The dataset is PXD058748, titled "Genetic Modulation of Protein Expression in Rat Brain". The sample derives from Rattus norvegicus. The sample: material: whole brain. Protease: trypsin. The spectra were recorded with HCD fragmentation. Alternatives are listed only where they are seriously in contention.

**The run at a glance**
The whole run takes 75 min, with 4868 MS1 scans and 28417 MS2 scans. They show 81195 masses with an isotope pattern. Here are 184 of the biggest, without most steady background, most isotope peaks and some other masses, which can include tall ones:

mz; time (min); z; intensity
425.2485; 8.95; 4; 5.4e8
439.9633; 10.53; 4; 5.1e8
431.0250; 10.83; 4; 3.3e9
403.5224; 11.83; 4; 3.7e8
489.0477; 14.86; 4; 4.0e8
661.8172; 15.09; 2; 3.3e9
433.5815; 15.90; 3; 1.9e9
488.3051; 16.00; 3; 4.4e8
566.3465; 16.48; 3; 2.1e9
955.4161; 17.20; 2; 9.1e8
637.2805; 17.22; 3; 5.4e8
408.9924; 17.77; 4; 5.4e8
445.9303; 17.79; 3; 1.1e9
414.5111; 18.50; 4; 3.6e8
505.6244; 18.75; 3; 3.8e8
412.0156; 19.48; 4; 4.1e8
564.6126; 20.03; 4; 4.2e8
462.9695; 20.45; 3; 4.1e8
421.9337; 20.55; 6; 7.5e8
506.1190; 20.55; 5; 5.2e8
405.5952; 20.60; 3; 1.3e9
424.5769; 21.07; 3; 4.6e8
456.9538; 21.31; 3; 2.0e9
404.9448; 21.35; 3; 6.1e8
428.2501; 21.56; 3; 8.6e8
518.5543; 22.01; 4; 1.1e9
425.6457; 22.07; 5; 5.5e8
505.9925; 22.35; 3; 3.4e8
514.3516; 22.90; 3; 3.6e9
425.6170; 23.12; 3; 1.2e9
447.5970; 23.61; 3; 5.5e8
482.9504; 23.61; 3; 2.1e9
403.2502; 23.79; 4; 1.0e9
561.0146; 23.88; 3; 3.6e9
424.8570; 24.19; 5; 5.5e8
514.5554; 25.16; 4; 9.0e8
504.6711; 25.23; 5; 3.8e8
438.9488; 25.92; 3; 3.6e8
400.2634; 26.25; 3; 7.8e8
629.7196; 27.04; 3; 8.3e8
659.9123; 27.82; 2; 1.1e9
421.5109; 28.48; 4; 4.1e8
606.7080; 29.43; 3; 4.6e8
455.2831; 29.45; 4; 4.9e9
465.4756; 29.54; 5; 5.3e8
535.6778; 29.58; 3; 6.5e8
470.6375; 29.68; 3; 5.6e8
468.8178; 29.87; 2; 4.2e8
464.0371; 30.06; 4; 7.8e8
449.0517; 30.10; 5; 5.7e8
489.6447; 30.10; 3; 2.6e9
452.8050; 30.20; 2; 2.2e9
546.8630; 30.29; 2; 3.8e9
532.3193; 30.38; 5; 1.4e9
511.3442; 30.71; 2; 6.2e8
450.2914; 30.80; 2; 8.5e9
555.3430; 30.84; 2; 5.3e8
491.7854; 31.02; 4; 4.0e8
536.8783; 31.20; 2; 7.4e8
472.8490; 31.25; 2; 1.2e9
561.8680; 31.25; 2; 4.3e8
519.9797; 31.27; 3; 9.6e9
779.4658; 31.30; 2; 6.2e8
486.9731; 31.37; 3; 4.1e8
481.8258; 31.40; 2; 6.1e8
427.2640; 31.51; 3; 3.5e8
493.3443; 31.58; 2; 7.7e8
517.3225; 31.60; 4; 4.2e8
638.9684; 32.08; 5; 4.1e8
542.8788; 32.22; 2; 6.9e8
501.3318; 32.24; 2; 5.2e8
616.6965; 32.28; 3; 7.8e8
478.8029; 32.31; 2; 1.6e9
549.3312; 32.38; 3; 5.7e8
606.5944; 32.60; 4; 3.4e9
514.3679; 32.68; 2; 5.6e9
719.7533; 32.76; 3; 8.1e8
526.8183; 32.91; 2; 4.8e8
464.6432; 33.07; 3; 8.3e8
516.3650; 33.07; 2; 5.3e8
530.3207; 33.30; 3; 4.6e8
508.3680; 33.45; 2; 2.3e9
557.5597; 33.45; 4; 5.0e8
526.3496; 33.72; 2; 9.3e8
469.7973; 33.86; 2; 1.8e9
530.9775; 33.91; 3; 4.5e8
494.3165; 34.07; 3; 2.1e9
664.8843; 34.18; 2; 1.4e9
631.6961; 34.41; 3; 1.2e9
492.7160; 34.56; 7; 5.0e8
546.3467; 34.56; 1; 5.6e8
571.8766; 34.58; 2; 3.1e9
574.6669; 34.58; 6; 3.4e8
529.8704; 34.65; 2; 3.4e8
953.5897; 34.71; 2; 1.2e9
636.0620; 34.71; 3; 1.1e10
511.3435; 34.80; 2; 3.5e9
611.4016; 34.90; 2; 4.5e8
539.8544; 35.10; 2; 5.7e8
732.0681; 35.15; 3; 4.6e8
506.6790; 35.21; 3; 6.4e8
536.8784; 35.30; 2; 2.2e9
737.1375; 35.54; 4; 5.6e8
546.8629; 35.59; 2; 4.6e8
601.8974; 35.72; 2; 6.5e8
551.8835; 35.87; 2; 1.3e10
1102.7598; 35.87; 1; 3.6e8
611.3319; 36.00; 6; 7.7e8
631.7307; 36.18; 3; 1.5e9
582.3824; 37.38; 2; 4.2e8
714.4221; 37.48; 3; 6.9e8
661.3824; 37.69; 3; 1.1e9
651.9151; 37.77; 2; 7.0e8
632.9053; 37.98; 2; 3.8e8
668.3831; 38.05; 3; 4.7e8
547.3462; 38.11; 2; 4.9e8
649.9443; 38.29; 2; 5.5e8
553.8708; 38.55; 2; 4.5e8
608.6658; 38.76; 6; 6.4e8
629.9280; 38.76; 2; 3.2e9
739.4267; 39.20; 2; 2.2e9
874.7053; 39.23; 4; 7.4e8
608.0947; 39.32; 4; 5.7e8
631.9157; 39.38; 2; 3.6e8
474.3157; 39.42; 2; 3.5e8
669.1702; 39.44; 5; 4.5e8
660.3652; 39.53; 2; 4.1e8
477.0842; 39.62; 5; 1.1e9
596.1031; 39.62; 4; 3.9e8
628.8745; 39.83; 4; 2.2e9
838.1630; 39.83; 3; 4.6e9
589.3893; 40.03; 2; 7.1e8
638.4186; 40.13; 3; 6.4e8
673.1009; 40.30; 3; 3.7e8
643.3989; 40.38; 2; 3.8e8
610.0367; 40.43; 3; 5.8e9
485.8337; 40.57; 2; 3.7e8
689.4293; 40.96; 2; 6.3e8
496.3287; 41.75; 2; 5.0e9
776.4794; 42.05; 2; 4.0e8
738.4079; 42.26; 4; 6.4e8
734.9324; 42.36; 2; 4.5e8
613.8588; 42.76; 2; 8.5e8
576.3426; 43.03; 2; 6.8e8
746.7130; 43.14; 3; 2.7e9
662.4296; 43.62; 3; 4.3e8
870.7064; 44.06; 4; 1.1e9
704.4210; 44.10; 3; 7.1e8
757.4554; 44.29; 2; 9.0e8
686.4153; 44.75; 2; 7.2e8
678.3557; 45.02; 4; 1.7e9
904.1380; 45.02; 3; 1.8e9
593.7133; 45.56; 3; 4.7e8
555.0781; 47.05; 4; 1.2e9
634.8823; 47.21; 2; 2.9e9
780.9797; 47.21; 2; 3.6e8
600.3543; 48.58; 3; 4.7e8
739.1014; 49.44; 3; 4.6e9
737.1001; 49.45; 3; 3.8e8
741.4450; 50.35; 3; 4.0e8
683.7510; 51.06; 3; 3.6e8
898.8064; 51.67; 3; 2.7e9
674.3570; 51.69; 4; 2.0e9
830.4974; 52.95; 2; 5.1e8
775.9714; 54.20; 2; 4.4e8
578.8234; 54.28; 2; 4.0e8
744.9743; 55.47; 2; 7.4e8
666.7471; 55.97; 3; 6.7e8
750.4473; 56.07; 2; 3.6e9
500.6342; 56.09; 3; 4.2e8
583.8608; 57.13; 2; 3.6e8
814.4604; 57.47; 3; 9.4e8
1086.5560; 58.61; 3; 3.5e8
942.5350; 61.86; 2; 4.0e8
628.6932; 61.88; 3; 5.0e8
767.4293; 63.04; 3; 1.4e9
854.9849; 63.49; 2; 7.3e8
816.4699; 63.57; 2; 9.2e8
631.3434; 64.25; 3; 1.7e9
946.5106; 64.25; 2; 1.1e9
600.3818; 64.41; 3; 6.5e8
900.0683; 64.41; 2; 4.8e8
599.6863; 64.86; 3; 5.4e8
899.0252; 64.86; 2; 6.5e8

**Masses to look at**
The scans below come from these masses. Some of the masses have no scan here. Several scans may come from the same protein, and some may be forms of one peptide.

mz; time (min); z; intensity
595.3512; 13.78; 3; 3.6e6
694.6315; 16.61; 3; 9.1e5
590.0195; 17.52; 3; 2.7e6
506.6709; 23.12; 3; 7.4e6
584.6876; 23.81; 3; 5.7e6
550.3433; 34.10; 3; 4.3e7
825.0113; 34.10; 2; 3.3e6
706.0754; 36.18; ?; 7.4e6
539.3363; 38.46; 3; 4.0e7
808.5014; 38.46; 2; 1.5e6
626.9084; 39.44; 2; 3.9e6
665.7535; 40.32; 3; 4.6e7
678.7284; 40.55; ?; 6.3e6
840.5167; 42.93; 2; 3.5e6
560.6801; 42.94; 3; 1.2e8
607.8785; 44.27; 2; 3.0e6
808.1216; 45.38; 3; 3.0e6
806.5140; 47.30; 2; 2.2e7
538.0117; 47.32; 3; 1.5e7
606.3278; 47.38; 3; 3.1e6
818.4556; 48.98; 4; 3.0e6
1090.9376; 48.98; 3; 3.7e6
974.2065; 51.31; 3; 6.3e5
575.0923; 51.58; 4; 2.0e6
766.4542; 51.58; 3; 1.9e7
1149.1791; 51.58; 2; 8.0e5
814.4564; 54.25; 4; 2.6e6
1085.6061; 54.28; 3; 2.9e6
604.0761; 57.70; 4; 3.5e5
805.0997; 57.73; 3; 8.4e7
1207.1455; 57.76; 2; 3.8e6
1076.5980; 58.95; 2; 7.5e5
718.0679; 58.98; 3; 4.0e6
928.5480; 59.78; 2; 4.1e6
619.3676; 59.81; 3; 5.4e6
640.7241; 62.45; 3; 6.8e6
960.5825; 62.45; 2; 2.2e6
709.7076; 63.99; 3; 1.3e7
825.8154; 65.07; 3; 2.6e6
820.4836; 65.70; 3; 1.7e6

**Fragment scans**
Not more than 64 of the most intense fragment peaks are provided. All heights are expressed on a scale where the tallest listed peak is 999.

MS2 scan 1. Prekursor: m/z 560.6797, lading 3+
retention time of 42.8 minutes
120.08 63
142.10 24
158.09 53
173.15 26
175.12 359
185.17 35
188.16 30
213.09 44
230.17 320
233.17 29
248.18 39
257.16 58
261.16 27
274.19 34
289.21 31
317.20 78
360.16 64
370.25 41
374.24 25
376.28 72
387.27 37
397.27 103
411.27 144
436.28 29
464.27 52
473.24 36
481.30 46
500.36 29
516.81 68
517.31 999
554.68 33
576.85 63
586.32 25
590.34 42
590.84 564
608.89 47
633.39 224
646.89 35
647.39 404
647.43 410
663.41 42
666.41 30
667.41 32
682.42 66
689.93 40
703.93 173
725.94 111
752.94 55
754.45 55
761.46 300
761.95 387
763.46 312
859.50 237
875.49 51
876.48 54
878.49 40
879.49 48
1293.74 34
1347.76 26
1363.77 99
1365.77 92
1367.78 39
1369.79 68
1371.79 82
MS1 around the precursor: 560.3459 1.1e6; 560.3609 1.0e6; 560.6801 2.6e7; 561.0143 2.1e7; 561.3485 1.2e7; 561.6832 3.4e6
First choice: (+229.16)-SFK(+229.16)PDFILVR, 99%
Protein: Synapsin-3 (Syn3, O70441)
Annotation:
120.08  immonium F
158.09  y1-NH3
175.12  y1
213.09  internal PD
230.17  tag ion
233.17  internal FI-CO
257.16  y2-NH3
261.16  internal FI
274.19  y2
289.21  a1
317.20  b1
360.16  internal PDF
370.25  y3-NH3
374.24  internal FIL
387.27  y3
411.27  b3^2+
436.28  a2
464.27  b2
473.24  internal PDFI
500.36  y4
517.31  b5^2+
554.68  precursor-H2O^3+
586.32  internal PDFIL
590.84  b6^2+
608.89  y8^2+
647.39  b7^2+
647.43  y5
682.42  y9^2+
703.93  b8^2+
859.50  y7

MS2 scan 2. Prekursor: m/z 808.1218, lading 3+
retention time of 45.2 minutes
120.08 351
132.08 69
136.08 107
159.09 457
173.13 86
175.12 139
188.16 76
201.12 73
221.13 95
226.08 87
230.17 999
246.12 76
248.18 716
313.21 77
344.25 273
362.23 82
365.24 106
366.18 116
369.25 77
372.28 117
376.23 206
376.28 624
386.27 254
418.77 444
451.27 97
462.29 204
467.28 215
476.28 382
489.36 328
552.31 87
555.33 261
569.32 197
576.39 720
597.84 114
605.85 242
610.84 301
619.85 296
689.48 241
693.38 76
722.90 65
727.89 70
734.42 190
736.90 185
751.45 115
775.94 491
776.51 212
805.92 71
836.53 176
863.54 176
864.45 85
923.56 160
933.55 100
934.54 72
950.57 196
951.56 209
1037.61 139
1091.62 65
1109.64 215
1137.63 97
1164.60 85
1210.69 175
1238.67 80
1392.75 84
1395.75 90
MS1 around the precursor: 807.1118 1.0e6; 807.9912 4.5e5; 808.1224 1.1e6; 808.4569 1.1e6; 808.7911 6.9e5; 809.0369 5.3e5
First choice: (+229.16)-RPPGNISWTFSSSSLSLK(+229.16), 99%
Protein: Contactin-2 (Cntn2, P22063)
Annotation:
120.08  immonium F
159.09  immonium W
173.13  internal IS-CO
201.12  internal IS
230.17  tag ion
366.18  internal PPGN
376.23  b5^2+
376.28  y1
386.27  b1
467.28  b7-H2O^2+
476.28  b7^2+
489.36  y2
569.32  b8^2+
576.39  y3
610.84  b9-H2O^2+
619.85  b9^2+
689.48  y4
693.38  b10^2+
727.89  b11-H2O^2+
734.42  b5-NH3
736.90  b11^2+
751.45  b5
776.51  y5
863.54  y6
923.56  a7
933.55  b7-H2O
934.54  b7-NH3
950.57  y7
951.56  b7
1037.61  y8
1109.64  a8
1137.63  b8

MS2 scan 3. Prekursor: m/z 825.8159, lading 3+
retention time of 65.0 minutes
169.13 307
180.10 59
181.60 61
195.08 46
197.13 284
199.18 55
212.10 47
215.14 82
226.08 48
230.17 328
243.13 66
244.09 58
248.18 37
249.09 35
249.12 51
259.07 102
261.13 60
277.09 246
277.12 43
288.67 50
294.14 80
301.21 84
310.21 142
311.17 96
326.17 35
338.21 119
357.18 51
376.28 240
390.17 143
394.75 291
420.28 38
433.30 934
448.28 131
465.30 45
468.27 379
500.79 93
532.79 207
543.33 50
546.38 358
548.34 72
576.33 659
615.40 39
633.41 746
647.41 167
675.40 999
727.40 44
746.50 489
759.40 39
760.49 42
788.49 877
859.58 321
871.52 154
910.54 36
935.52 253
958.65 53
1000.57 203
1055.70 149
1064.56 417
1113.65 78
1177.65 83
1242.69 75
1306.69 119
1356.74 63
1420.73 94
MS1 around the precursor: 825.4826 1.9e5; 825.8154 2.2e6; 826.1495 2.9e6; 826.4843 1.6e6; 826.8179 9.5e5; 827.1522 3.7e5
First choice: (+229.16)-AFQVLM(+15.99)ELENPVLISLGK(+229.16), 99%
Protein: Phospholysine phosphohistidine inorganic pyrophosphate phosphatase (Lhpp, Q5I0D5)
Annotation:
169.13  internal PV-CO
197.13  internal PV
212.10  internal NP
215.14  internal EL-CO
226.08  internal EN-H2O
230.17  tag ion
243.13  internal EL
244.09  internal EN
249.09  internal M(+15.99)E-CO
259.07  internal M(+15.99)E-H2O
261.13  internal LM(+15.99)
277.09  internal M(+15.99)E
301.21  b1
310.21  internal PVL
311.17  internal NPV
357.18  internal LEN
376.28  y1
390.17  internal LM(+15.99)E
420.28  a2
433.30  y2
448.28  b2
546.38  y3
548.34  a3
576.33  b3
615.40  y4-H2O
633.41  y4
647.41  a4
675.40  b4
746.50  y5
760.49  a5
788.49  b5
859.58  y6
871.52  b6-CH4SO
935.52  b6
958.65  y7
1000.57  b7-CH4SO
1055.70  y8
1064.56  b7
1113.65  b8-CH4SO
1177.65  b8
1242.69  b9-CH4SO
1306.69  b9
1356.74  b10-CH4SO
1420.73  b10

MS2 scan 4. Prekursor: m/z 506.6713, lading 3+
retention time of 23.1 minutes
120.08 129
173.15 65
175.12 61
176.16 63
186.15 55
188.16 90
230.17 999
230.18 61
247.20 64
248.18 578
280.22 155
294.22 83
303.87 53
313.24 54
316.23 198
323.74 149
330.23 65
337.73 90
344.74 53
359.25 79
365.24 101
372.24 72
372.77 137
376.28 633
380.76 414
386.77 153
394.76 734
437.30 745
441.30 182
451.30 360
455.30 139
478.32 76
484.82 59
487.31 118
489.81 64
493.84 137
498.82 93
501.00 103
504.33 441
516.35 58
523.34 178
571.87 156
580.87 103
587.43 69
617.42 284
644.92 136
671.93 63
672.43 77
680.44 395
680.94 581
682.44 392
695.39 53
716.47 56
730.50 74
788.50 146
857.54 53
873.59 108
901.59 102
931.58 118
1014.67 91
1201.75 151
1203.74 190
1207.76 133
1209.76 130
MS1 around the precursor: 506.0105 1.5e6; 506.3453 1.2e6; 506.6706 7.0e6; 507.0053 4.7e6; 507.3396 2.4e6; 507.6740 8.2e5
First choice: (+229.16)-K(+229.16)SNLLQK(+229.16), 99%
Protein: RAB7A interacting MON1-CCZ1 complex subunit 1 (Rimoc1, A0A0G2JVL5)
Annotation:
230.17  tag ion
294.22  b1^2+
337.73  b2^2+
376.28  y1
394.76  b3^2+
451.30  b4^2+
487.31  y2-NH3
501.00  precursor-NH3^3+
504.33  y2
571.87  b6^2+
587.43  b1
617.42  y3
730.50  y4
788.50  b3
873.59  a4
901.59  b4
931.58  y6
1014.67  b5

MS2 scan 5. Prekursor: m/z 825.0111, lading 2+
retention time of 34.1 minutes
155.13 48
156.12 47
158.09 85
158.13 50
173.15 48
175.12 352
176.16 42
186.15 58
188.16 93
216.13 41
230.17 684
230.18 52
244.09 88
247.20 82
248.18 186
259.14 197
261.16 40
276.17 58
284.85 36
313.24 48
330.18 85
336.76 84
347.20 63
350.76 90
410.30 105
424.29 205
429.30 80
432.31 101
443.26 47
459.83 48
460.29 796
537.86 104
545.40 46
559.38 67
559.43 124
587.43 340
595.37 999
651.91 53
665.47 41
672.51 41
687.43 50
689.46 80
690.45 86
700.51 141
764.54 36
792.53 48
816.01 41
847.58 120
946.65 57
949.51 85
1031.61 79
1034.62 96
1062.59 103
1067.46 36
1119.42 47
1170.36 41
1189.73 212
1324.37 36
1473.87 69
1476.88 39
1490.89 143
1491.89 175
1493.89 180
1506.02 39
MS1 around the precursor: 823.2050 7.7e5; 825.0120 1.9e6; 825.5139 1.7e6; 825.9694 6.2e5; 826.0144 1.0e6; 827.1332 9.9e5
First choice: (+229.16)-K(+229.16)LFVQDLATR, 99%
Protein: Kinesin-1 heavy chain (Kif5b, Q2PQA9)
Annotation:
158.09  y1-NH3
175.12  y1
230.17  tag ion
244.09  internal QD
259.14  y2-NH3
261.16  internal LF
276.17  y2
330.18  y3-NH3
347.20  y3
443.26  y4-NH3
460.29  y4
537.86  b5^2+
559.43  a1
587.43  b1
595.37  b6^2+
651.91  b7^2+
672.51  a2
687.43  b8^2+
700.51  b2
816.01  precursor-H2O^2+
847.58  b3
946.65  b4
949.51  y8
1062.59  y9
1189.73  b6

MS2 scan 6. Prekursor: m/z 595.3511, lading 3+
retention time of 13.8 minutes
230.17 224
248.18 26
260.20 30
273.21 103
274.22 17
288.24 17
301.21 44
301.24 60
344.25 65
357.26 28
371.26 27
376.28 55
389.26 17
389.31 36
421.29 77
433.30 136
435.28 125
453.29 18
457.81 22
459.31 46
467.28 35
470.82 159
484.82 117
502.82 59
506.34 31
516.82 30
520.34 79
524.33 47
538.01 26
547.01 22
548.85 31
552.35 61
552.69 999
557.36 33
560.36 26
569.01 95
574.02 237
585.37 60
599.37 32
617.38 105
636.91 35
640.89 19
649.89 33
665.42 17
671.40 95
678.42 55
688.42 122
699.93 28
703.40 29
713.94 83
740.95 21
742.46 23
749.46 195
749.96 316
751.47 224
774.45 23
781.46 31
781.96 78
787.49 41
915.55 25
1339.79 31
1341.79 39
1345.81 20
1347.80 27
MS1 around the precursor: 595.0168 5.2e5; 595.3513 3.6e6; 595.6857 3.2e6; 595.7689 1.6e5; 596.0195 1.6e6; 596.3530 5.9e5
First choice: (+229.16)-AM(+15.99)K(+229.16)QVAGTM(+15.99)K(+229.16), 90%
Protein: ATP synthase F(1) complex subunit alpha, mitochondrial (Atp5f1a, P15999)
Annotation:
230.17  tag ion
273.21  a1
301.21  b1
376.28  y1
459.31  y2-CH4SO
467.28  b4^2+
516.82  b5^2+
560.36  y3-CH4SO
574.02  precursor-CH4SO^3+
617.38  y4-CH4SO
688.42  y5-CH4SO
787.49  b3-H2O
915.55  b4-H2O

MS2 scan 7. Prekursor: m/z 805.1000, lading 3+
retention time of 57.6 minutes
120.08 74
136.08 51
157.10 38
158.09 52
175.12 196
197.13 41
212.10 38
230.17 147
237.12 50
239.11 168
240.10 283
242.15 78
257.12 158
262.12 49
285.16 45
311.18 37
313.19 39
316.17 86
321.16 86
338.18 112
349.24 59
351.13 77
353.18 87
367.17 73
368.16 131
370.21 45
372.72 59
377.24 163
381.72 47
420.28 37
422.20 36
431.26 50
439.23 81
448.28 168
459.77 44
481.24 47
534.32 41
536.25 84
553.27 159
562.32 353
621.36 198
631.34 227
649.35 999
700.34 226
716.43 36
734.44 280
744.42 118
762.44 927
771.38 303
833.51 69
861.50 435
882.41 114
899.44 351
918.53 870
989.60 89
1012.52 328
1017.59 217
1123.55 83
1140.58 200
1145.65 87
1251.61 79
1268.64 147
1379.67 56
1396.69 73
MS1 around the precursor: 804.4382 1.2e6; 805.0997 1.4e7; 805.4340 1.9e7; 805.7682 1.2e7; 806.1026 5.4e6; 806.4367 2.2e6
First choice: (+229.16)-FANSLVGVQQQLQAFNTYR, 99%
Protein: Spectrin beta chain (Sptbn1, A6JQC5)
Annotation:
120.08  immonium F
136.08  immonium Y
157.10  internal VG
158.09  y1-NH3
175.12  y1
230.17  tag ion
242.15  internal QL
257.12  internal QQ
262.12  internal FN
285.16  internal GVQ
313.19  internal LQA
321.16  y2-NH3
338.18  y2
349.24  a1
370.21  internal QQL
377.24  b1
420.28  a2
422.20  y3-NH3
439.23  y3
448.28  b2
534.32  a3
536.25  y4-NH3
553.27  y4
562.32  b3
621.36  a4
631.34  b4-H2O
649.35  b4
700.34  y5
734.44  a5
744.42  b5-H2O
762.44  b5
771.38  y6
833.51  a6
861.50  b6
882.41  y7-NH3
899.44  y7
918.53  b7
989.60  a8
1012.52  y8
1017.59  b8
1123.55  y9-NH3
1140.58  y9
1145.65  b9
1251.61  y10-NH3
1268.64  y10
1379.67  y11-NH3
1396.69  y11

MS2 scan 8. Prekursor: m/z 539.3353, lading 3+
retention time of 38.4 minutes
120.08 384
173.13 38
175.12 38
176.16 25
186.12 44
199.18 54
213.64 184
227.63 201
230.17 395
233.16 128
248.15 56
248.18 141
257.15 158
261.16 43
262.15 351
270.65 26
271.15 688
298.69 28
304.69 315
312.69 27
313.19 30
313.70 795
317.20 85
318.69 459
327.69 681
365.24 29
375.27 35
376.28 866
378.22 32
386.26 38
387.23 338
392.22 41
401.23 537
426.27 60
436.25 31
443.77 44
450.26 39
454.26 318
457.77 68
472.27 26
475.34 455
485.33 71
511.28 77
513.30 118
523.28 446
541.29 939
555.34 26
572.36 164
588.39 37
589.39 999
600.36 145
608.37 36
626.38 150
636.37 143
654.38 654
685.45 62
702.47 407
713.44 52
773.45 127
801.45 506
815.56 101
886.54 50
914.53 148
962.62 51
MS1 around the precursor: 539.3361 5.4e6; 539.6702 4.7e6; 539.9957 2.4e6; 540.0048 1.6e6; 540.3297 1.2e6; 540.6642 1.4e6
First choice: (+229.16)-SHSIFLINVK(+229.16), 99%
Protein: Kinesin-1 heavy chain (Kif5b, Q2PQA9)
Annotation:
120.08  immonium F
227.63  b2^2+
230.17  tag ion
233.16  internal IF-CO
261.16  internal IF
262.15  b3-H2O^2+
271.15  b3^2+
317.20  b1
318.69  b4-H2O^2+
327.69  b4^2+
376.28  y1
392.22  b5-H2O^2+
401.23  b5^2+
426.27  a2
436.25  b2-H2O
454.26  b2
457.77  b6^2+
475.34  y2
513.30  a3
523.28  b3-H2O
541.29  b3
572.36  y3-NH3
589.39  y3
626.38  a4
636.37  b4-H2O
654.38  b4
685.45  y4-NH3
702.47  y4
773.45  a5
801.45  b5
815.56  y5
886.54  a6
914.53  b6
962.62  y6

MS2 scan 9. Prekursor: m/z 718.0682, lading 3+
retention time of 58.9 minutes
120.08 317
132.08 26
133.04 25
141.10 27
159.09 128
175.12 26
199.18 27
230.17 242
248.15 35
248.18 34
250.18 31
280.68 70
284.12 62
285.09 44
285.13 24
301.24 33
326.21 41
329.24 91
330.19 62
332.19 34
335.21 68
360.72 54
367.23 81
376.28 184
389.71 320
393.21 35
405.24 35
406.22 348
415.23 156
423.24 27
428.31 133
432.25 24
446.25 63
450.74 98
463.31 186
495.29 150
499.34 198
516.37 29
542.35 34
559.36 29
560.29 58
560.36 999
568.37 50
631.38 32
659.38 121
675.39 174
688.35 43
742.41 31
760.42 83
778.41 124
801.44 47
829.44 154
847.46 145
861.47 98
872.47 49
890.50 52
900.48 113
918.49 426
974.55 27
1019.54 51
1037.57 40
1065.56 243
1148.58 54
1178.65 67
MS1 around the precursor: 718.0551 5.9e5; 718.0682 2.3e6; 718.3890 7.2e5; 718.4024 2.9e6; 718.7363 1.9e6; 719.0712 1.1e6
First choice: (+229.16)-VVAC(+57.02)TSAFLLWDPSK(+229.16), 99%
Protein: Flavin reductase (NADPH) (Blvrb, A0A8I5ZUN1)
Annotation:
120.08  immonium F
133.04  immonium C(cam)
159.09  immonium W
230.17  tag ion
280.68  y3^2+
301.24  a1
329.24  b1
376.28  y1
428.31  b2
463.31  y2
499.34  b3
542.35  y3-H2O
560.36  y3
631.38  a4
659.38  b4
675.39  y4
742.41  b5-H2O
760.42  b5
829.44  b6-H2O
847.46  b6
861.47  y5
890.50  a7
900.48  b7-H2O
918.49  b7
974.55  y6
1037.57  a8
1065.56  b8
1178.65  b9

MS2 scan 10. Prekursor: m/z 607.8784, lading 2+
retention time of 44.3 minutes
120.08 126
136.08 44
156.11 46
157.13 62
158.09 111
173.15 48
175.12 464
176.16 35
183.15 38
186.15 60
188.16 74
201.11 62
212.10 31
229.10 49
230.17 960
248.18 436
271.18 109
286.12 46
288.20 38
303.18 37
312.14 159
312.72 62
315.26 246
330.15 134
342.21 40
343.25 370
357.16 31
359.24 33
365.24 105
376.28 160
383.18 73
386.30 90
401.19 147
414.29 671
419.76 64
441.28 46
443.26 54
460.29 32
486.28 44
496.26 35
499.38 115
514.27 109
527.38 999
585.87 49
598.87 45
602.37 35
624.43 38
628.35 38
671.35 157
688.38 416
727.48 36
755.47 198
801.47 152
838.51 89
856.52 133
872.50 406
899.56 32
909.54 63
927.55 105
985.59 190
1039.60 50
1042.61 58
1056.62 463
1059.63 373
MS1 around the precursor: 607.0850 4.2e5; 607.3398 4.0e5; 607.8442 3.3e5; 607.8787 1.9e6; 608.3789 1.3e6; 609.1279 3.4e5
First choice: (+229.16)-LALPMTALR, 99%
Protein: Leucine-rich repeat transmembrane protein FLRT3 (Flrt3, B1H234)
Annotation:
158.09  y1-NH3
175.12  y1
201.11  internal PM-CO
229.10  internal PM
230.17  tag ion
271.18  y2-NH3
288.20  y2
312.14  internal PMT-H2O
315.26  a1
330.15  internal PMT
342.21  y3-NH3
343.25  b1
359.24  y3
386.30  a2
401.19  internal PMTA
414.29  b2
443.26  y4-NH3
460.29  y4
499.38  a3
514.27  internal PMTAL
527.38  b3
598.87  precursor-H2O^2+
624.43  b4
671.35  y6-NH3
688.38  y6
727.48  a5
755.47  b5
801.47  y7
838.51  b6-H2O
856.52  b6
872.50  y8
899.56  a7
909.54  b7-H2O
927.55  b7

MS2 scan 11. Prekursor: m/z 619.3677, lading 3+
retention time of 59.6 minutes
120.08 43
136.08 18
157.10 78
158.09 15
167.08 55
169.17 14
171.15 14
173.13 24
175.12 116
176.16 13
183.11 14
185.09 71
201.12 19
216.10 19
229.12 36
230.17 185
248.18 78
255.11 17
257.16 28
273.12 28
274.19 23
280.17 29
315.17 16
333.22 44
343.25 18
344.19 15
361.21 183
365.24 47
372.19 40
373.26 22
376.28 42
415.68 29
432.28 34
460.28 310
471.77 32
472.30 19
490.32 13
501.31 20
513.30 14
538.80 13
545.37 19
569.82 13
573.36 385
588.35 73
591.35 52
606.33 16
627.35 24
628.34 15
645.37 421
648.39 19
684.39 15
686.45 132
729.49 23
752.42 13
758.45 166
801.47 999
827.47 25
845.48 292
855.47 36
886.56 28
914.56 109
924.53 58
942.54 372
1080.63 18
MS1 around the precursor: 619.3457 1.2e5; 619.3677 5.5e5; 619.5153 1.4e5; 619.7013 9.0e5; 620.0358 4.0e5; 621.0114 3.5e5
First choice: (+229.16)-MVLLDLPSIGSQVVR, 99%
Protein: Vacuolar protein sorting-associated protein 53 homolog (Vps53, A6HGU5)
Annotation:
157.10  internal PS-CO
158.09  y1-NH3
167.08  internal PS-H2O
173.13  internal SI-CO
175.12  y1
183.11  internal SI-H2O
185.09  internal PS
201.12  internal SI
216.10  internal SQ
229.12  internal LD
230.17  tag ion
255.11  internal GSQ-H2O
257.16  y2-NH3
273.12  internal GSQ
274.19  y2
315.17  internal SQV
333.22  a1
361.21  b1
372.19  internal GSQV
373.26  y3
432.28  a2
460.28  b2
471.77  y9^2+
501.31  y4
545.37  a3
573.36  b3
588.35  y5
627.35  y6-H2O
628.34  y6-NH3
645.37  y6
686.45  b4
758.45  y7
801.47  b5
827.47  y8-H2O
845.48  y8
886.56  a6
914.56  b6
924.53  y9-H2O
942.54  y9
1080.63  b8-H2O

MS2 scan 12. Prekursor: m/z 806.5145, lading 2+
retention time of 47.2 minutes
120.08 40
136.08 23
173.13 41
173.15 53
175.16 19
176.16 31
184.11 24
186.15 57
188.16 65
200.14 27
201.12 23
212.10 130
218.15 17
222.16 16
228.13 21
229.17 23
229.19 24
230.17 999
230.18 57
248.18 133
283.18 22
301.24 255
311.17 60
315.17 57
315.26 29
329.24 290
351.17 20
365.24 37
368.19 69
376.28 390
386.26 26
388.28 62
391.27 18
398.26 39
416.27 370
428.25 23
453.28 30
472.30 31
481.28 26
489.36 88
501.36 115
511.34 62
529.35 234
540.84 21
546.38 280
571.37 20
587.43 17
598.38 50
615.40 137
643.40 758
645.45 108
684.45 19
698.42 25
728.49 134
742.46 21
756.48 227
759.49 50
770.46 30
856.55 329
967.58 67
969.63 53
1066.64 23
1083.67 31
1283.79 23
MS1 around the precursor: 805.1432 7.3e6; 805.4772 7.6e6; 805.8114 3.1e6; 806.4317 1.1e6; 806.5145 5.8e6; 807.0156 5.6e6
First choice: (+229.16)-VSLNLPNVGIK(+229.16), 99%
Protein: Mevalonate kinase (Mvk, P17256)
Annotation:
173.13  internal SL-CO
184.11  internal PN-CO
200.14  internal LN-CO
201.12  internal SL
212.10  internal PN
228.13  internal LN
230.17  tag ion
301.24  a1
311.17  internal PNV
315.17  internal SLN
329.24  b1
368.19  internal PNVG
376.28  y1
388.28  a2
398.26  b2-H2O
416.27  b2
428.25  internal SLNL
481.28  internal PNVGI
489.36  y2
501.36  a3
511.34  b3-H2O
529.35  b3
546.38  y3
615.40  a4
643.40  b4
645.45  y4
728.49  a5
742.46  y5-NH3
756.48  b5
759.49  y5
856.55  y6
967.58  b7
969.63  y7
1066.64  b8
1083.67  y8
1283.79  y10

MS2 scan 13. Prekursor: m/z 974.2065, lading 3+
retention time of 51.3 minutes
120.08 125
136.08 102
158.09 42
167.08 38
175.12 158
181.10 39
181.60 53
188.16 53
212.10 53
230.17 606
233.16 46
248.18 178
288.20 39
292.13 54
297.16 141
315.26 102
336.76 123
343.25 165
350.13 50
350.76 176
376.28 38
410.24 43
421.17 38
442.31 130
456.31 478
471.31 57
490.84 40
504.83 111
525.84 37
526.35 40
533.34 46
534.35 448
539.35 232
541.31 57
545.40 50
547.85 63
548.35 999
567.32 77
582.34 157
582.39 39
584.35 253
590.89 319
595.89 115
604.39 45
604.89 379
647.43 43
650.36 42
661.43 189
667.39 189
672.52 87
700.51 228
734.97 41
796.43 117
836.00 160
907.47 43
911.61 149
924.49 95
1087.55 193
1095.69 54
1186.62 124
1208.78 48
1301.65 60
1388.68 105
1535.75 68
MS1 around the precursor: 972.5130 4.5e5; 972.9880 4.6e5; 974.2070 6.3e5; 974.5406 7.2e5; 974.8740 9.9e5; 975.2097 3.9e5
First choice: (+229.16)-LK(+229.16)PNPSLLFSDVYQEM(+15.99)PAQLR, 98%
Protein: 2-oxoisovalerate dehydrogenase subunit alpha, mitochondrial (Bckdha, P11960)
Annotation:
120.08  immonium F
136.08  immonium Y
158.09  y1-NH3
175.12  y1
212.10  internal PN
230.17  tag ion
288.20  y2
292.13  internal YQ
297.16  internal PAQ
315.26  a1
343.25  b1
350.13  internal FSD
350.76  b2^2+
410.24  internal PAQL
421.17  internal YQE
456.31  b4^2+
504.83  b5^2+
539.35  b6-H2O^2+
548.35  b6^2+
567.32  y5-NH3
584.35  y5
595.89  b7-H2O^2+
604.89  b7^2+
661.43  b8^2+
667.39  y6-CH4SO
672.52  a2
700.51  b2
734.97  b9^2+
796.43  y7-CH4SO
836.00  b11^2+
911.61  b4
924.49  y8-CH4SO
1087.55  y9-CH4SO
1095.69  b6
1186.62  y10-CH4SO
1208.78  b7
1301.65  y11-CH4SO
1388.68  y12-CH4SO
1535.75  y13-CH4SO

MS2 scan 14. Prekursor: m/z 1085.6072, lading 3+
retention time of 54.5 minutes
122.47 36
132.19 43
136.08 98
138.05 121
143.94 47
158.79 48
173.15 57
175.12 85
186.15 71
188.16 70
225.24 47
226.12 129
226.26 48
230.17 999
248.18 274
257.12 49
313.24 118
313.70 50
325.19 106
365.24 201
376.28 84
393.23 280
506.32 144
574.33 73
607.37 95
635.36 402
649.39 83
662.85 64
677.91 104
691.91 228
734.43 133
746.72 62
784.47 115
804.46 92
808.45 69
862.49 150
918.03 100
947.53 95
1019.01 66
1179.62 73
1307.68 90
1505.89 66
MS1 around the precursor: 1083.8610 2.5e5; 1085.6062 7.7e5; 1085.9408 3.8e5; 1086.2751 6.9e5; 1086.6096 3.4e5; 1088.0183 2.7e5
First choice: (+229.16)-YLEVQYK(+229.16)PQVQIQMTYPLQGLTR, 99%
Protein: Cell adhesion molecule 1 (Cadm1, Q6AYP5)
Annotation:
136.08  immonium Y
175.12  y1
226.12  internal PQ
230.17  tag ion
325.19  internal PQV
365.24  a1
393.23  b1
506.32  b2
574.33  y5
607.37  a3
635.36  b3
649.39  internal QYK(+229.16)
691.91  b7^2+
734.43  b4
784.47  y7
804.46  b9^2+
862.49  b5
918.03  b11^2+
947.53  y8
1179.62  y10
1307.68  y11

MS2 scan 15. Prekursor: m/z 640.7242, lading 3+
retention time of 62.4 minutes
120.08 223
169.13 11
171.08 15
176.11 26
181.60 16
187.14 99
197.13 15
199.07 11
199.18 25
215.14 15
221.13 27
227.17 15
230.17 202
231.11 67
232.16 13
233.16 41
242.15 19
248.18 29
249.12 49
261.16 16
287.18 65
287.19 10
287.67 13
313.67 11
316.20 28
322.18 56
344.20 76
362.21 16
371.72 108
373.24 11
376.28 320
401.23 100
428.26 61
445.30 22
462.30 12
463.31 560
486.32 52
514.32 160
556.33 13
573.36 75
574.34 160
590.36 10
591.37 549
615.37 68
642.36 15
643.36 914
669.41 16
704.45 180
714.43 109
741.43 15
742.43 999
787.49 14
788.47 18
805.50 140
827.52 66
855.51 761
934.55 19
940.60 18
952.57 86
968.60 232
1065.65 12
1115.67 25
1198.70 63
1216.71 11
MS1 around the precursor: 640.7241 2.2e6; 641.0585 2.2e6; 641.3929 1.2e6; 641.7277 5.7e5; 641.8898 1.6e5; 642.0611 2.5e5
First choice: (+229.16)-GNLEVLLFTIQSK(+229.16), 99%
Protein: Spectrin beta chain (Sptbn1, A6JQC5)
Annotation:
120.08  immonium F
187.14  internal TI-CO
197.13  internal TI-H2O
199.18  internal LL-CO
215.14  internal TI
221.13  internal FT-CO
227.17  internal LL
230.17  tag ion
231.11  internal FT-H2O
232.16  y2^2+
233.16  internal LF-CO
242.15  internal IQ
249.12  internal FT
261.16  internal LF
287.18  y3-H2O^2+
287.19  b1
287.67  y3-NH3^2+
344.20  internal LFT-H2O
362.21  internal LFT
373.24  a2
376.28  y1
401.23  b2
445.30  y2-H2O
463.31  y2
486.32  a3
514.32  b3
573.36  y3-H2O
574.34  y3-NH3
591.37  y3
615.37  a4
643.36  b4
704.45  y4
714.43  a5
742.43  b5
787.49  y5-H2O
788.47  y5-NH3
805.50  y5
827.52  a6
855.51  b6
934.55  y6-H2O
940.60  a7
952.57  y6
968.60  b7
1065.65  y7
1115.67  b8
1198.70  b9-H2O
1216.71  b9

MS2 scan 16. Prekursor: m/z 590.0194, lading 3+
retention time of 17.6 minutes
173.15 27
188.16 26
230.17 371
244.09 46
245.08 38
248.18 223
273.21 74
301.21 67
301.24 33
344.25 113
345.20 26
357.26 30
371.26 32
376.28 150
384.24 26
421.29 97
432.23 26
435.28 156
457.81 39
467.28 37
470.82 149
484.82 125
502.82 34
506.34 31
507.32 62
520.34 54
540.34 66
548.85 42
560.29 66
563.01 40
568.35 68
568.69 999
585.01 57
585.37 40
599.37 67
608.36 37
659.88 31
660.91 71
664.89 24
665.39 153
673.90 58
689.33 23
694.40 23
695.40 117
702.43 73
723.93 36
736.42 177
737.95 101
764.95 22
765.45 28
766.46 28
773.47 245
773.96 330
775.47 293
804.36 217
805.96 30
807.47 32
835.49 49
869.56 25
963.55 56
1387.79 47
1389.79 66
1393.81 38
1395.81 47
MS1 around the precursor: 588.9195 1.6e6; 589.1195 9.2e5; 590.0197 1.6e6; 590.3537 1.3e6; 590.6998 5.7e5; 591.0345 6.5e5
Relative to scan 6, the neutral mass is about 16.00 Da lighter. Shared peaks include that scan's b1, b4^2+ and y1.
First choice: (+229.16)-AM(+15.99)K(+229.16)QVAGTMK(+229.16), 99%
Protein: ATP synthase F(1) complex subunit alpha, mitochondrial (Atp5f1a, P15999)
Annotation:
230.17  tag ion
273.21  a1
301.21  b1
376.28  y1
384.24  b2-CH4SO
467.28  b4^2+
507.32  y2
568.69  precursor-CH4SO^3+
608.36  y3
660.91  y8^2+
665.39  y4
736.42  y5
835.49  y6
869.56  b4-CH4SO
963.55  y7

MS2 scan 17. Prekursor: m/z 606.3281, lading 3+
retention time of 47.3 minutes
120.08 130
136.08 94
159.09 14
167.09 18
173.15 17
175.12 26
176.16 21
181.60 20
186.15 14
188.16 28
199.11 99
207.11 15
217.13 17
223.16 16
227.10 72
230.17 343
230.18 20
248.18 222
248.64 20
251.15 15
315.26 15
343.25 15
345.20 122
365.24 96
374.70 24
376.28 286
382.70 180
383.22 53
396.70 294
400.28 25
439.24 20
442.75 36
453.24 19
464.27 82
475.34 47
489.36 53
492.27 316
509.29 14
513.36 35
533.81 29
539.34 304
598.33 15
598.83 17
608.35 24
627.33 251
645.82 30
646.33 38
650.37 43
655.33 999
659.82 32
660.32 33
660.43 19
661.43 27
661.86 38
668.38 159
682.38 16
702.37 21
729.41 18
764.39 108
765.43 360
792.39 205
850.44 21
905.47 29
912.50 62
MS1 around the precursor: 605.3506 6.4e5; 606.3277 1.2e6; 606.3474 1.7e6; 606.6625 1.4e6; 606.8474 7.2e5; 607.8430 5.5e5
First choice: (+229.16)-DFYHLFPEYK(+229.16), 99%
Protein: Carboxypeptidase (Ctsa, A6JXC2)
Annotation:
120.08  immonium F
136.08  immonium Y
199.11  internal PE-CO
223.16  internal HL-CO
227.10  internal PE
230.17  tag ion
251.15  internal HL
345.20  b1
376.28  y1
383.22  y4^2+
396.70  b4^2+
453.24  b5^2+
464.27  a2
492.27  b2
539.34  y2
627.33  a3
650.37  y3-H2O
655.33  b3
668.38  y3
764.39  a4
765.43  y4
792.39  b4
905.47  b5
912.50  y5

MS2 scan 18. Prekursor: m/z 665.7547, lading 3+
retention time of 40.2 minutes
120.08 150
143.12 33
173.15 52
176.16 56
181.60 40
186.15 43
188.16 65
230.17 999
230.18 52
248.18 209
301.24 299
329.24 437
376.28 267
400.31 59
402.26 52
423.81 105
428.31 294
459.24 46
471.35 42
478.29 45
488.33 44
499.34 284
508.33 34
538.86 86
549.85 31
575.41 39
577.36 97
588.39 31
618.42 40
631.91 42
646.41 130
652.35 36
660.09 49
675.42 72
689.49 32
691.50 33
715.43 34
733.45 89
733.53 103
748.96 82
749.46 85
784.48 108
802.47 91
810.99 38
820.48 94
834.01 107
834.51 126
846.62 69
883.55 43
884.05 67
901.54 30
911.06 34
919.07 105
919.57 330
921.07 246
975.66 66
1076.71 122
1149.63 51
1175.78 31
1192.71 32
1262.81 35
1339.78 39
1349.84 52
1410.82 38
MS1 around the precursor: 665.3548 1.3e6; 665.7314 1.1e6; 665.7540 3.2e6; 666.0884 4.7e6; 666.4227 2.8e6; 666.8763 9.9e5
First choice: (+229.16)-VVAFSSVTELK(+229.16)K(+229.16), 99%
Protein: ATP-dependent 6-phosphofructokinase, liver type (Pfkl, P30835)
Annotation:
120.08  immonium F
230.17  tag ion
301.24  a1
329.24  b1
376.28  y1
400.31  a2
423.81  y3^2+
428.31  b2
471.35  a3
488.33  y4^2+
499.34  b3
538.86  y5^2+
588.39  y6^2+
618.42  a4
631.91  y7^2+
646.41  b4
675.42  y8^2+
715.43  b5-H2O
733.45  b5
733.53  y2
748.96  y9^2+
749.46  y9^2+ isotope
784.48  y10^2+
802.47  b6-H2O
820.48  b6
834.01  y11^2+
834.51  y11^2+ isotope
846.62  y3
901.54  b7-H2O
975.66  y4
1076.71  y5
1149.63  b9
1175.78  y6
1262.81  y7
1349.84  y8

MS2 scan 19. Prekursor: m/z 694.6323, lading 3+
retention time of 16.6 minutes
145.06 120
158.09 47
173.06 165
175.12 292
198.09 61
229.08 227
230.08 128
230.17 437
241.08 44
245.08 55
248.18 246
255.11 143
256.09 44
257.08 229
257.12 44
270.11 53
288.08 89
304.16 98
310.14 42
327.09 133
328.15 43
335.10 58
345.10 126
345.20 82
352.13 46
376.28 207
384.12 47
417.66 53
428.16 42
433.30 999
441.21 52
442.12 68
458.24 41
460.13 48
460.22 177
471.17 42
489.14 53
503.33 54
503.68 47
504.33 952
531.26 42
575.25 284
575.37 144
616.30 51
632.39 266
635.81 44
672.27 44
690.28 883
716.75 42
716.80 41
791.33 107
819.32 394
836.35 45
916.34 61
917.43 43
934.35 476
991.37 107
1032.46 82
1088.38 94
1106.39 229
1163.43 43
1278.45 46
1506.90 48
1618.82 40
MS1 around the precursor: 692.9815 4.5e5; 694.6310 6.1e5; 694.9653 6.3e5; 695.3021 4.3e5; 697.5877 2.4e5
First choice: (+229.16)-DDDDEDGDGDGDGAAGK(+229.16), 99%
Protein: Methionine aminopeptidase 2 (Metap2, P38062)
Annotation:
145.06  internal DG-CO
173.06  internal DG
230.08  internal GDG
230.17  tag ion
245.08  internal DE
257.12  internal GAAG
288.08  internal DGD
345.10  internal DGDG
345.20  b1
376.28  y1
433.30  y2
460.22  b2
504.33  y3
575.25  b3
575.37  y4
632.39  y5
672.27  b4-H2O
690.28  b4
791.33  a5
819.32  b5
916.34  b6-H2O
934.35  b6
991.37  b7
1088.38  b8-H2O
1106.39  b8
1163.43  b9
1278.45  b10

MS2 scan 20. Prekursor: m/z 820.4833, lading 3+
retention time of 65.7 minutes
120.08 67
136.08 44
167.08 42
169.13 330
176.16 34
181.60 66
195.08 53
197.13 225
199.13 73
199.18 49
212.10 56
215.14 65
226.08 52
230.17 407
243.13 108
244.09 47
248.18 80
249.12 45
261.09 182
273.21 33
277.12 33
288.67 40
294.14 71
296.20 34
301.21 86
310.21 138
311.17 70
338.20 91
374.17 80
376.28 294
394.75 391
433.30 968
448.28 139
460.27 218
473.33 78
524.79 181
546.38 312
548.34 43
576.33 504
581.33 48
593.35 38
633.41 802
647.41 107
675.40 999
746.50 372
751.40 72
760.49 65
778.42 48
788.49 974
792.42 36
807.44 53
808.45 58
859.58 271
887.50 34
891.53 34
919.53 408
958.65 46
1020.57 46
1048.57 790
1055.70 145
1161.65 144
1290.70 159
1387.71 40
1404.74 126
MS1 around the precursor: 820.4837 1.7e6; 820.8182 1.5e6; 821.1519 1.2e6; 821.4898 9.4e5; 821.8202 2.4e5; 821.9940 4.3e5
Relative to scan 3, the neutral mass is about 16.00 Da lighter. Shared peaks include scan 3's y1, y2, y3, y4, y5, y6, y7 and y8. Moved by the same mass: scan 3's b6 to 919.53, b7 to 1048.57, b8 to 1161.65, b9 to 1290.70, b10 to 1404.74.
First choice: (+229.16)-AFQVLMELENPVLISLGK(+229.16), 99%
Protein: Phospholysine phosphohistidine inorganic pyrophosphate phosphatase (Lhpp, Q5I0D5)
Annotation:
120.08  immonium F
169.13  internal PV-CO
197.13  internal PV
212.10  internal NP
215.14  internal EL-CO
226.08  internal EN-H2O
230.17  tag ion
243.13  internal EL
244.09  internal EN
261.09  internal ME
273.21  a1
301.21  b1
310.21  internal PVL
311.17  internal NPV
374.17  internal LME
376.28  y1
433.30  y2
448.28  b2
546.38  y3
548.34  a3
576.33  b3
633.41  y4
647.41  a4
675.40  b4
746.50  y5
760.49  a5
788.49  b5
859.58  y6
891.53  a6
919.53  b6
958.65  y7
1020.57  a7
1048.57  b7
1055.70  y8
1161.65  b8
1290.70  b9
1387.71  b10-NH3
1404.74  b10

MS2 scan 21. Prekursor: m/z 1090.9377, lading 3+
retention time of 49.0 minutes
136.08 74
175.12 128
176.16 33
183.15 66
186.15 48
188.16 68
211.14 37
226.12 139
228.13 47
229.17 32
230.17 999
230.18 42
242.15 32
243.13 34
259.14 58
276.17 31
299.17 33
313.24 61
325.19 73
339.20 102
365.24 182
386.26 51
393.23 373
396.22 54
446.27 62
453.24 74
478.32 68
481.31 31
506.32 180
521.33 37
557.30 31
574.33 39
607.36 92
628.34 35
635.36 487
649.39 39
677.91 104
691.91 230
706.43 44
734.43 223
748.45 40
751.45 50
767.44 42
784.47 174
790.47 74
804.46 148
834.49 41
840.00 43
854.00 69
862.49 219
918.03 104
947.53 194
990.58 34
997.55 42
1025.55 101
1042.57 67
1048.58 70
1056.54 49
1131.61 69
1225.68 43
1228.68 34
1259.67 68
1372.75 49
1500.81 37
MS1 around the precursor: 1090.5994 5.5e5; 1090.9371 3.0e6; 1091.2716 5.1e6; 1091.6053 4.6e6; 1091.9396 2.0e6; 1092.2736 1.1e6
Relative to scan 14, this peptide measures about 15.99 Da heavier. The peaks in common include scan 14's b5, b7^2+, b9^2+, b11^2+, y1, y5, y7 and y8.
First choice: (+229.16)-YLEVQYK(+229.16)PQVQIQM(+15.99)TYPLQGLTR, 99%
Protein: Cell adhesion molecule 1 (Cadm1, Q6AYP5)
Annotation:
136.08  immonium Y
175.12  y1
183.15  internal PL-CO
211.14  internal PL
226.12  internal PQ
228.13  internal VQ
230.17  tag ion
242.15  internal QI
243.13  internal LE
259.14  y2-NH3
276.17  y2
299.17  internal LQG
325.19  internal PQV
339.20  internal PLQ
365.24  a1
393.23  b1
396.22  internal PLQG
446.27  y4
453.24  internal PQVQ
478.32  a2
506.32  b2
521.33  internal YK(+229.16)
557.30  y5-NH3
574.33  y5
607.36  a3
635.36  b3
649.39  internal QYK(+229.16)
691.91  b7^2+
706.43  a4
734.43  b4
748.45  internal VQYK(+229.16)
767.44  y7-NH3
784.47  y7
804.46  b9^2+
834.49  a5
854.00  b10^2+
862.49  b5
918.03  b11^2+
947.53  y8
997.55  a6
1025.55  b6
1048.58  y9
1131.61  y10-CH4SO
1259.67  y11-CH4SO
1372.75  y12-CH4SO
1500.81  y13-CH4SO

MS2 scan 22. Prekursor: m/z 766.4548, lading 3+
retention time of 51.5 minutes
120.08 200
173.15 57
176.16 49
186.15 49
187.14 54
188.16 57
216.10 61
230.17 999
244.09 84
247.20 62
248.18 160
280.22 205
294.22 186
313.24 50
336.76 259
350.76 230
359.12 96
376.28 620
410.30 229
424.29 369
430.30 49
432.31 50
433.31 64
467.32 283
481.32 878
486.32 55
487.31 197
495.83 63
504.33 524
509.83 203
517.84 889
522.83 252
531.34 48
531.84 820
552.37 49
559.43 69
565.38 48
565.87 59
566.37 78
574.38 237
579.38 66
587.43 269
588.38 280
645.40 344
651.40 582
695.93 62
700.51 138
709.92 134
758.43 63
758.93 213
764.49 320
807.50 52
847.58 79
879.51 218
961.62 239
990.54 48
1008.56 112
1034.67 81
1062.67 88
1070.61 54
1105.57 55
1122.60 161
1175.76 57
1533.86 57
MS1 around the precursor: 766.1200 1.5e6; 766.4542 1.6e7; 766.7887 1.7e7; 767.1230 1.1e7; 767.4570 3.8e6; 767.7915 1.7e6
First choice: (+229.16)-K(+229.16)LFNTLNEDLFQK(+229.16), 99%
Protein: Heat shock 70 kDa protein 13 (Hspa13, O35162)
Annotation:
120.08  immonium F
216.10  internal NT
230.17  tag ion
244.09  internal NE
294.22  b1^2+
350.76  b2^2+
359.12  internal NED
376.28  y1
424.29  b3^2+
481.32  b4^2+
486.32  y2-H2O
487.31  y2-NH3
504.33  y2
522.83  b5-H2O^2+
531.84  b5^2+
559.43  a1
579.38  b6-H2O^2+
587.43  b1
588.38  b6^2+
645.40  b7^2+
651.40  y3
700.51  b2
709.92  b8^2+
758.43  b9-H2O^2+
758.93  b9-NH3^2+
764.49  y4
847.58  b3
879.51  y5
961.62  b4
990.54  y6-H2O
1008.56  y6
1034.67  a5
1062.67  b5
1105.57  y7-NH3
1122.60  y7
1175.76  b6
1533.86  b9

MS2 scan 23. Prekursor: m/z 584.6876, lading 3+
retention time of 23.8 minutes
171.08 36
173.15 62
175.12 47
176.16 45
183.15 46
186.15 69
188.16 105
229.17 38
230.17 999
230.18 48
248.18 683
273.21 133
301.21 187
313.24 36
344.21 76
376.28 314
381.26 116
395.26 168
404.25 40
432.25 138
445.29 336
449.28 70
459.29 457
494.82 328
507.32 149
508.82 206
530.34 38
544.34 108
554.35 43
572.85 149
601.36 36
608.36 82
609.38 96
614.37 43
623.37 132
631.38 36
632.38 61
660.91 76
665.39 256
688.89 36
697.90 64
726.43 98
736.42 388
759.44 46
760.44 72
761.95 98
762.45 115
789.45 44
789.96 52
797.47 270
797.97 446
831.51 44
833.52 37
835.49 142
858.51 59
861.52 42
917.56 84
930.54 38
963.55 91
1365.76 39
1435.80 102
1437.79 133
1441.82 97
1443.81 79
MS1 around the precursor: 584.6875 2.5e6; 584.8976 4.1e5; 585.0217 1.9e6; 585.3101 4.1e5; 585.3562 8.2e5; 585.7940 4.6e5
Against scan 16, the neutral mass is about 16.00 Da lighter. The peaks in common include scan 16's y1, y2, y3, y4, y5, y6, y7 and y8^2+. Shifted by that mass, divided by the ion's charge: that scan's b4^2+ to 459.29.
First choice: (+229.16)-AMK(+229.16)QVAGTMK(+229.16), 99%
Protein: ATP synthase F(1) complex subunit alpha, mitochondrial (Atp5f1a, P15999)
Annotation:
230.17  tag ion
273.21  a1
301.21  b1
376.28  y1
395.26  b3^2+
404.25  a2
432.25  b2
459.29  b4^2+
507.32  y2
508.82  b5^2+
544.34  b6^2+
572.85  b7^2+
608.36  y3
614.37  b8-H2O^2+
623.37  b8^2+
660.91  y8^2+
665.39  y4
688.89  b9^2+
726.43  y9^2+
736.42  y5
835.49  y6
917.56  b4
963.55  y7

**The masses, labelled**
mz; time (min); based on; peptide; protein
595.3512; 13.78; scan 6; (+229.16)-AM(+15.99)K(+229.16)QVAGTM(+15.99)K(+229.16); Atp5f1a
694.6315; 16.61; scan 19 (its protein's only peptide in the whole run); (+229.16)-DDDDEDGDGDGDGAAGK(+229.16); Metap2 (rests on one peptide)
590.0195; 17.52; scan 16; (+229.16)-AM(+15.99)K(+229.16)QVAGTMK(+229.16); Atp5f1a
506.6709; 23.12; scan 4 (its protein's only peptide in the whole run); (+229.16)-K(+229.16)SNLLQK(+229.16); Rimoc1 (rests on one peptide)
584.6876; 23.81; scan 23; (+229.16)-AMK(+229.16)QVAGTMK(+229.16); Atp5f1a
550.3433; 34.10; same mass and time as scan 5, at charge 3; (+229.16)-K(+229.16)LFVQDLATR; Kif5b
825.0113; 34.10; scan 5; (+229.16)-K(+229.16)LFVQDLATR; Kif5b
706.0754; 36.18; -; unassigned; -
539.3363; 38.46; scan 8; (+229.16)-SHSIFLINVK(+229.16); Kif5b
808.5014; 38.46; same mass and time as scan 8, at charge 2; (+229.16)-SHSIFLINVK(+229.16); Kif5b
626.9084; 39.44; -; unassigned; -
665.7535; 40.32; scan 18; (+229.16)-VVAFSSVTELK(+229.16)K(+229.16); Pfkl
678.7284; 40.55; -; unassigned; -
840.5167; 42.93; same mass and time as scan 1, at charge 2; (+229.16)-SFK(+229.16)PDFILVR; Syn3
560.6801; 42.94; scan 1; (+229.16)-SFK(+229.16)PDFILVR; Syn3
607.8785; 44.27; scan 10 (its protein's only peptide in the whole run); (+229.16)-LALPMTALR; Flrt3 (rests on one peptide)
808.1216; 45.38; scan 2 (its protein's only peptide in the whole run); (+229.16)-RPPGNISWTFSSSSLSLK(+229.16); Cntn2 (rests on one peptide)
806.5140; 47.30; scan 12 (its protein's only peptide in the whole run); (+229.16)-VSLNLPNVGIK(+229.16); Mvk (rests on one peptide)
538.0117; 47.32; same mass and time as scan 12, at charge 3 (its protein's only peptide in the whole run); (+229.16)-VSLNLPNVGIK(+229.16); Mvk (rests on one peptide)
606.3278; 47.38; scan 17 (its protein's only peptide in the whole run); (+229.16)-DFYHLFPEYK(+229.16); Ctsa (rests on one peptide)
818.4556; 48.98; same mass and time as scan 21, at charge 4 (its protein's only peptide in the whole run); (+229.16)-YLEVQYK(+229.16)PQVQIQM(+15.99)TYPLQGLTR; Cadm1 (rests on one peptide)
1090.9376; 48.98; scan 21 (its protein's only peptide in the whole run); (+229.16)-YLEVQYK(+229.16)PQVQIQM(+15.99)TYPLQGLTR; Cadm1 (rests on one peptide)
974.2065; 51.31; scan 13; (+229.16)-LK(+229.16)PNPSLLFSDVYQEM(+15.99)PAQLR; Bckdha
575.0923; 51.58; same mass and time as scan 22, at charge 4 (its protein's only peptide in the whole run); (+229.16)-K(+229.16)LFNTLNEDLFQK(+229.16); Hspa13 (rests on one peptide)
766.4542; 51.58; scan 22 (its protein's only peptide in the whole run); (+229.16)-K(+229.16)LFNTLNEDLFQK(+229.16); Hspa13 (rests on one peptide)
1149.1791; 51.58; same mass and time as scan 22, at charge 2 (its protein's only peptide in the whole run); (+229.16)-K(+229.16)LFNTLNEDLFQK(+229.16); Hspa13 (rests on one peptide)
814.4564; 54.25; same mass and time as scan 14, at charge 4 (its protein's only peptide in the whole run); (+229.16)-YLEVQYK(+229.16)PQVQIQMTYPLQGLTR; Cadm1 (rests on one peptide)
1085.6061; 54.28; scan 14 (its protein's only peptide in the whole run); (+229.16)-YLEVQYK(+229.16)PQVQIQMTYPLQGLTR; Cadm1 (rests on one peptide)
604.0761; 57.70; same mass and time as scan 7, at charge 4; (+229.16)-FANSLVGVQQQLQAFNTYR; Sptbn1
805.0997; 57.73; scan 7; (+229.16)-FANSLVGVQQQLQAFNTYR; Sptbn1
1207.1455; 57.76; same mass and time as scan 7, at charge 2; (+229.16)-FANSLVGVQQQLQAFNTYR; Sptbn1
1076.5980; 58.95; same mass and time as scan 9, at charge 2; (+229.16)-VVAC(+57.02)TSAFLLWDPSK(+229.16); Blvrb
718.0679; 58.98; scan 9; (+229.16)-VVAC(+57.02)TSAFLLWDPSK(+229.16); Blvrb
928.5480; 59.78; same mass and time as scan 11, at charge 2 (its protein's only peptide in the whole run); (+229.16)-MVLLDLPSIGSQVVR; Vps53 (rests on one peptide)
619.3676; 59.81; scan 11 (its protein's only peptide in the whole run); (+229.16)-MVLLDLPSIGSQVVR; Vps53 (rests on one peptide)
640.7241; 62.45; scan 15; (+229.16)-GNLEVLLFTIQSK(+229.16); Sptbn1
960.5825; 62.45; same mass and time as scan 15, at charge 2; (+229.16)-GNLEVLLFTIQSK(+229.16); Sptbn1
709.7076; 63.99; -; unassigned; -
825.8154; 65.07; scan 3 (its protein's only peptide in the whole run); (+229.16)-AFQVLM(+15.99)ELENPVLISLGK(+229.16); Lhpp (rests on one peptide)
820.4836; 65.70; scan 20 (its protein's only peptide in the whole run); (+229.16)-AFQVLMELENPVLISLGK(+229.16); Lhpp (rests on one peptide)

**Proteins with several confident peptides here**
- Scans 5 and 8: 2 peptides of Kinesin-1 heavy chain (Kif5b, Q2PQA9). These scans cover residues 204-213 and 801-810 of its 963 residues.
- Scans 7 and 15: 2 peptides of Spectrin beta chain (Sptbn1, A6JQC5). These scans cover residues 330-348 and 360-372 of its 2363 residues.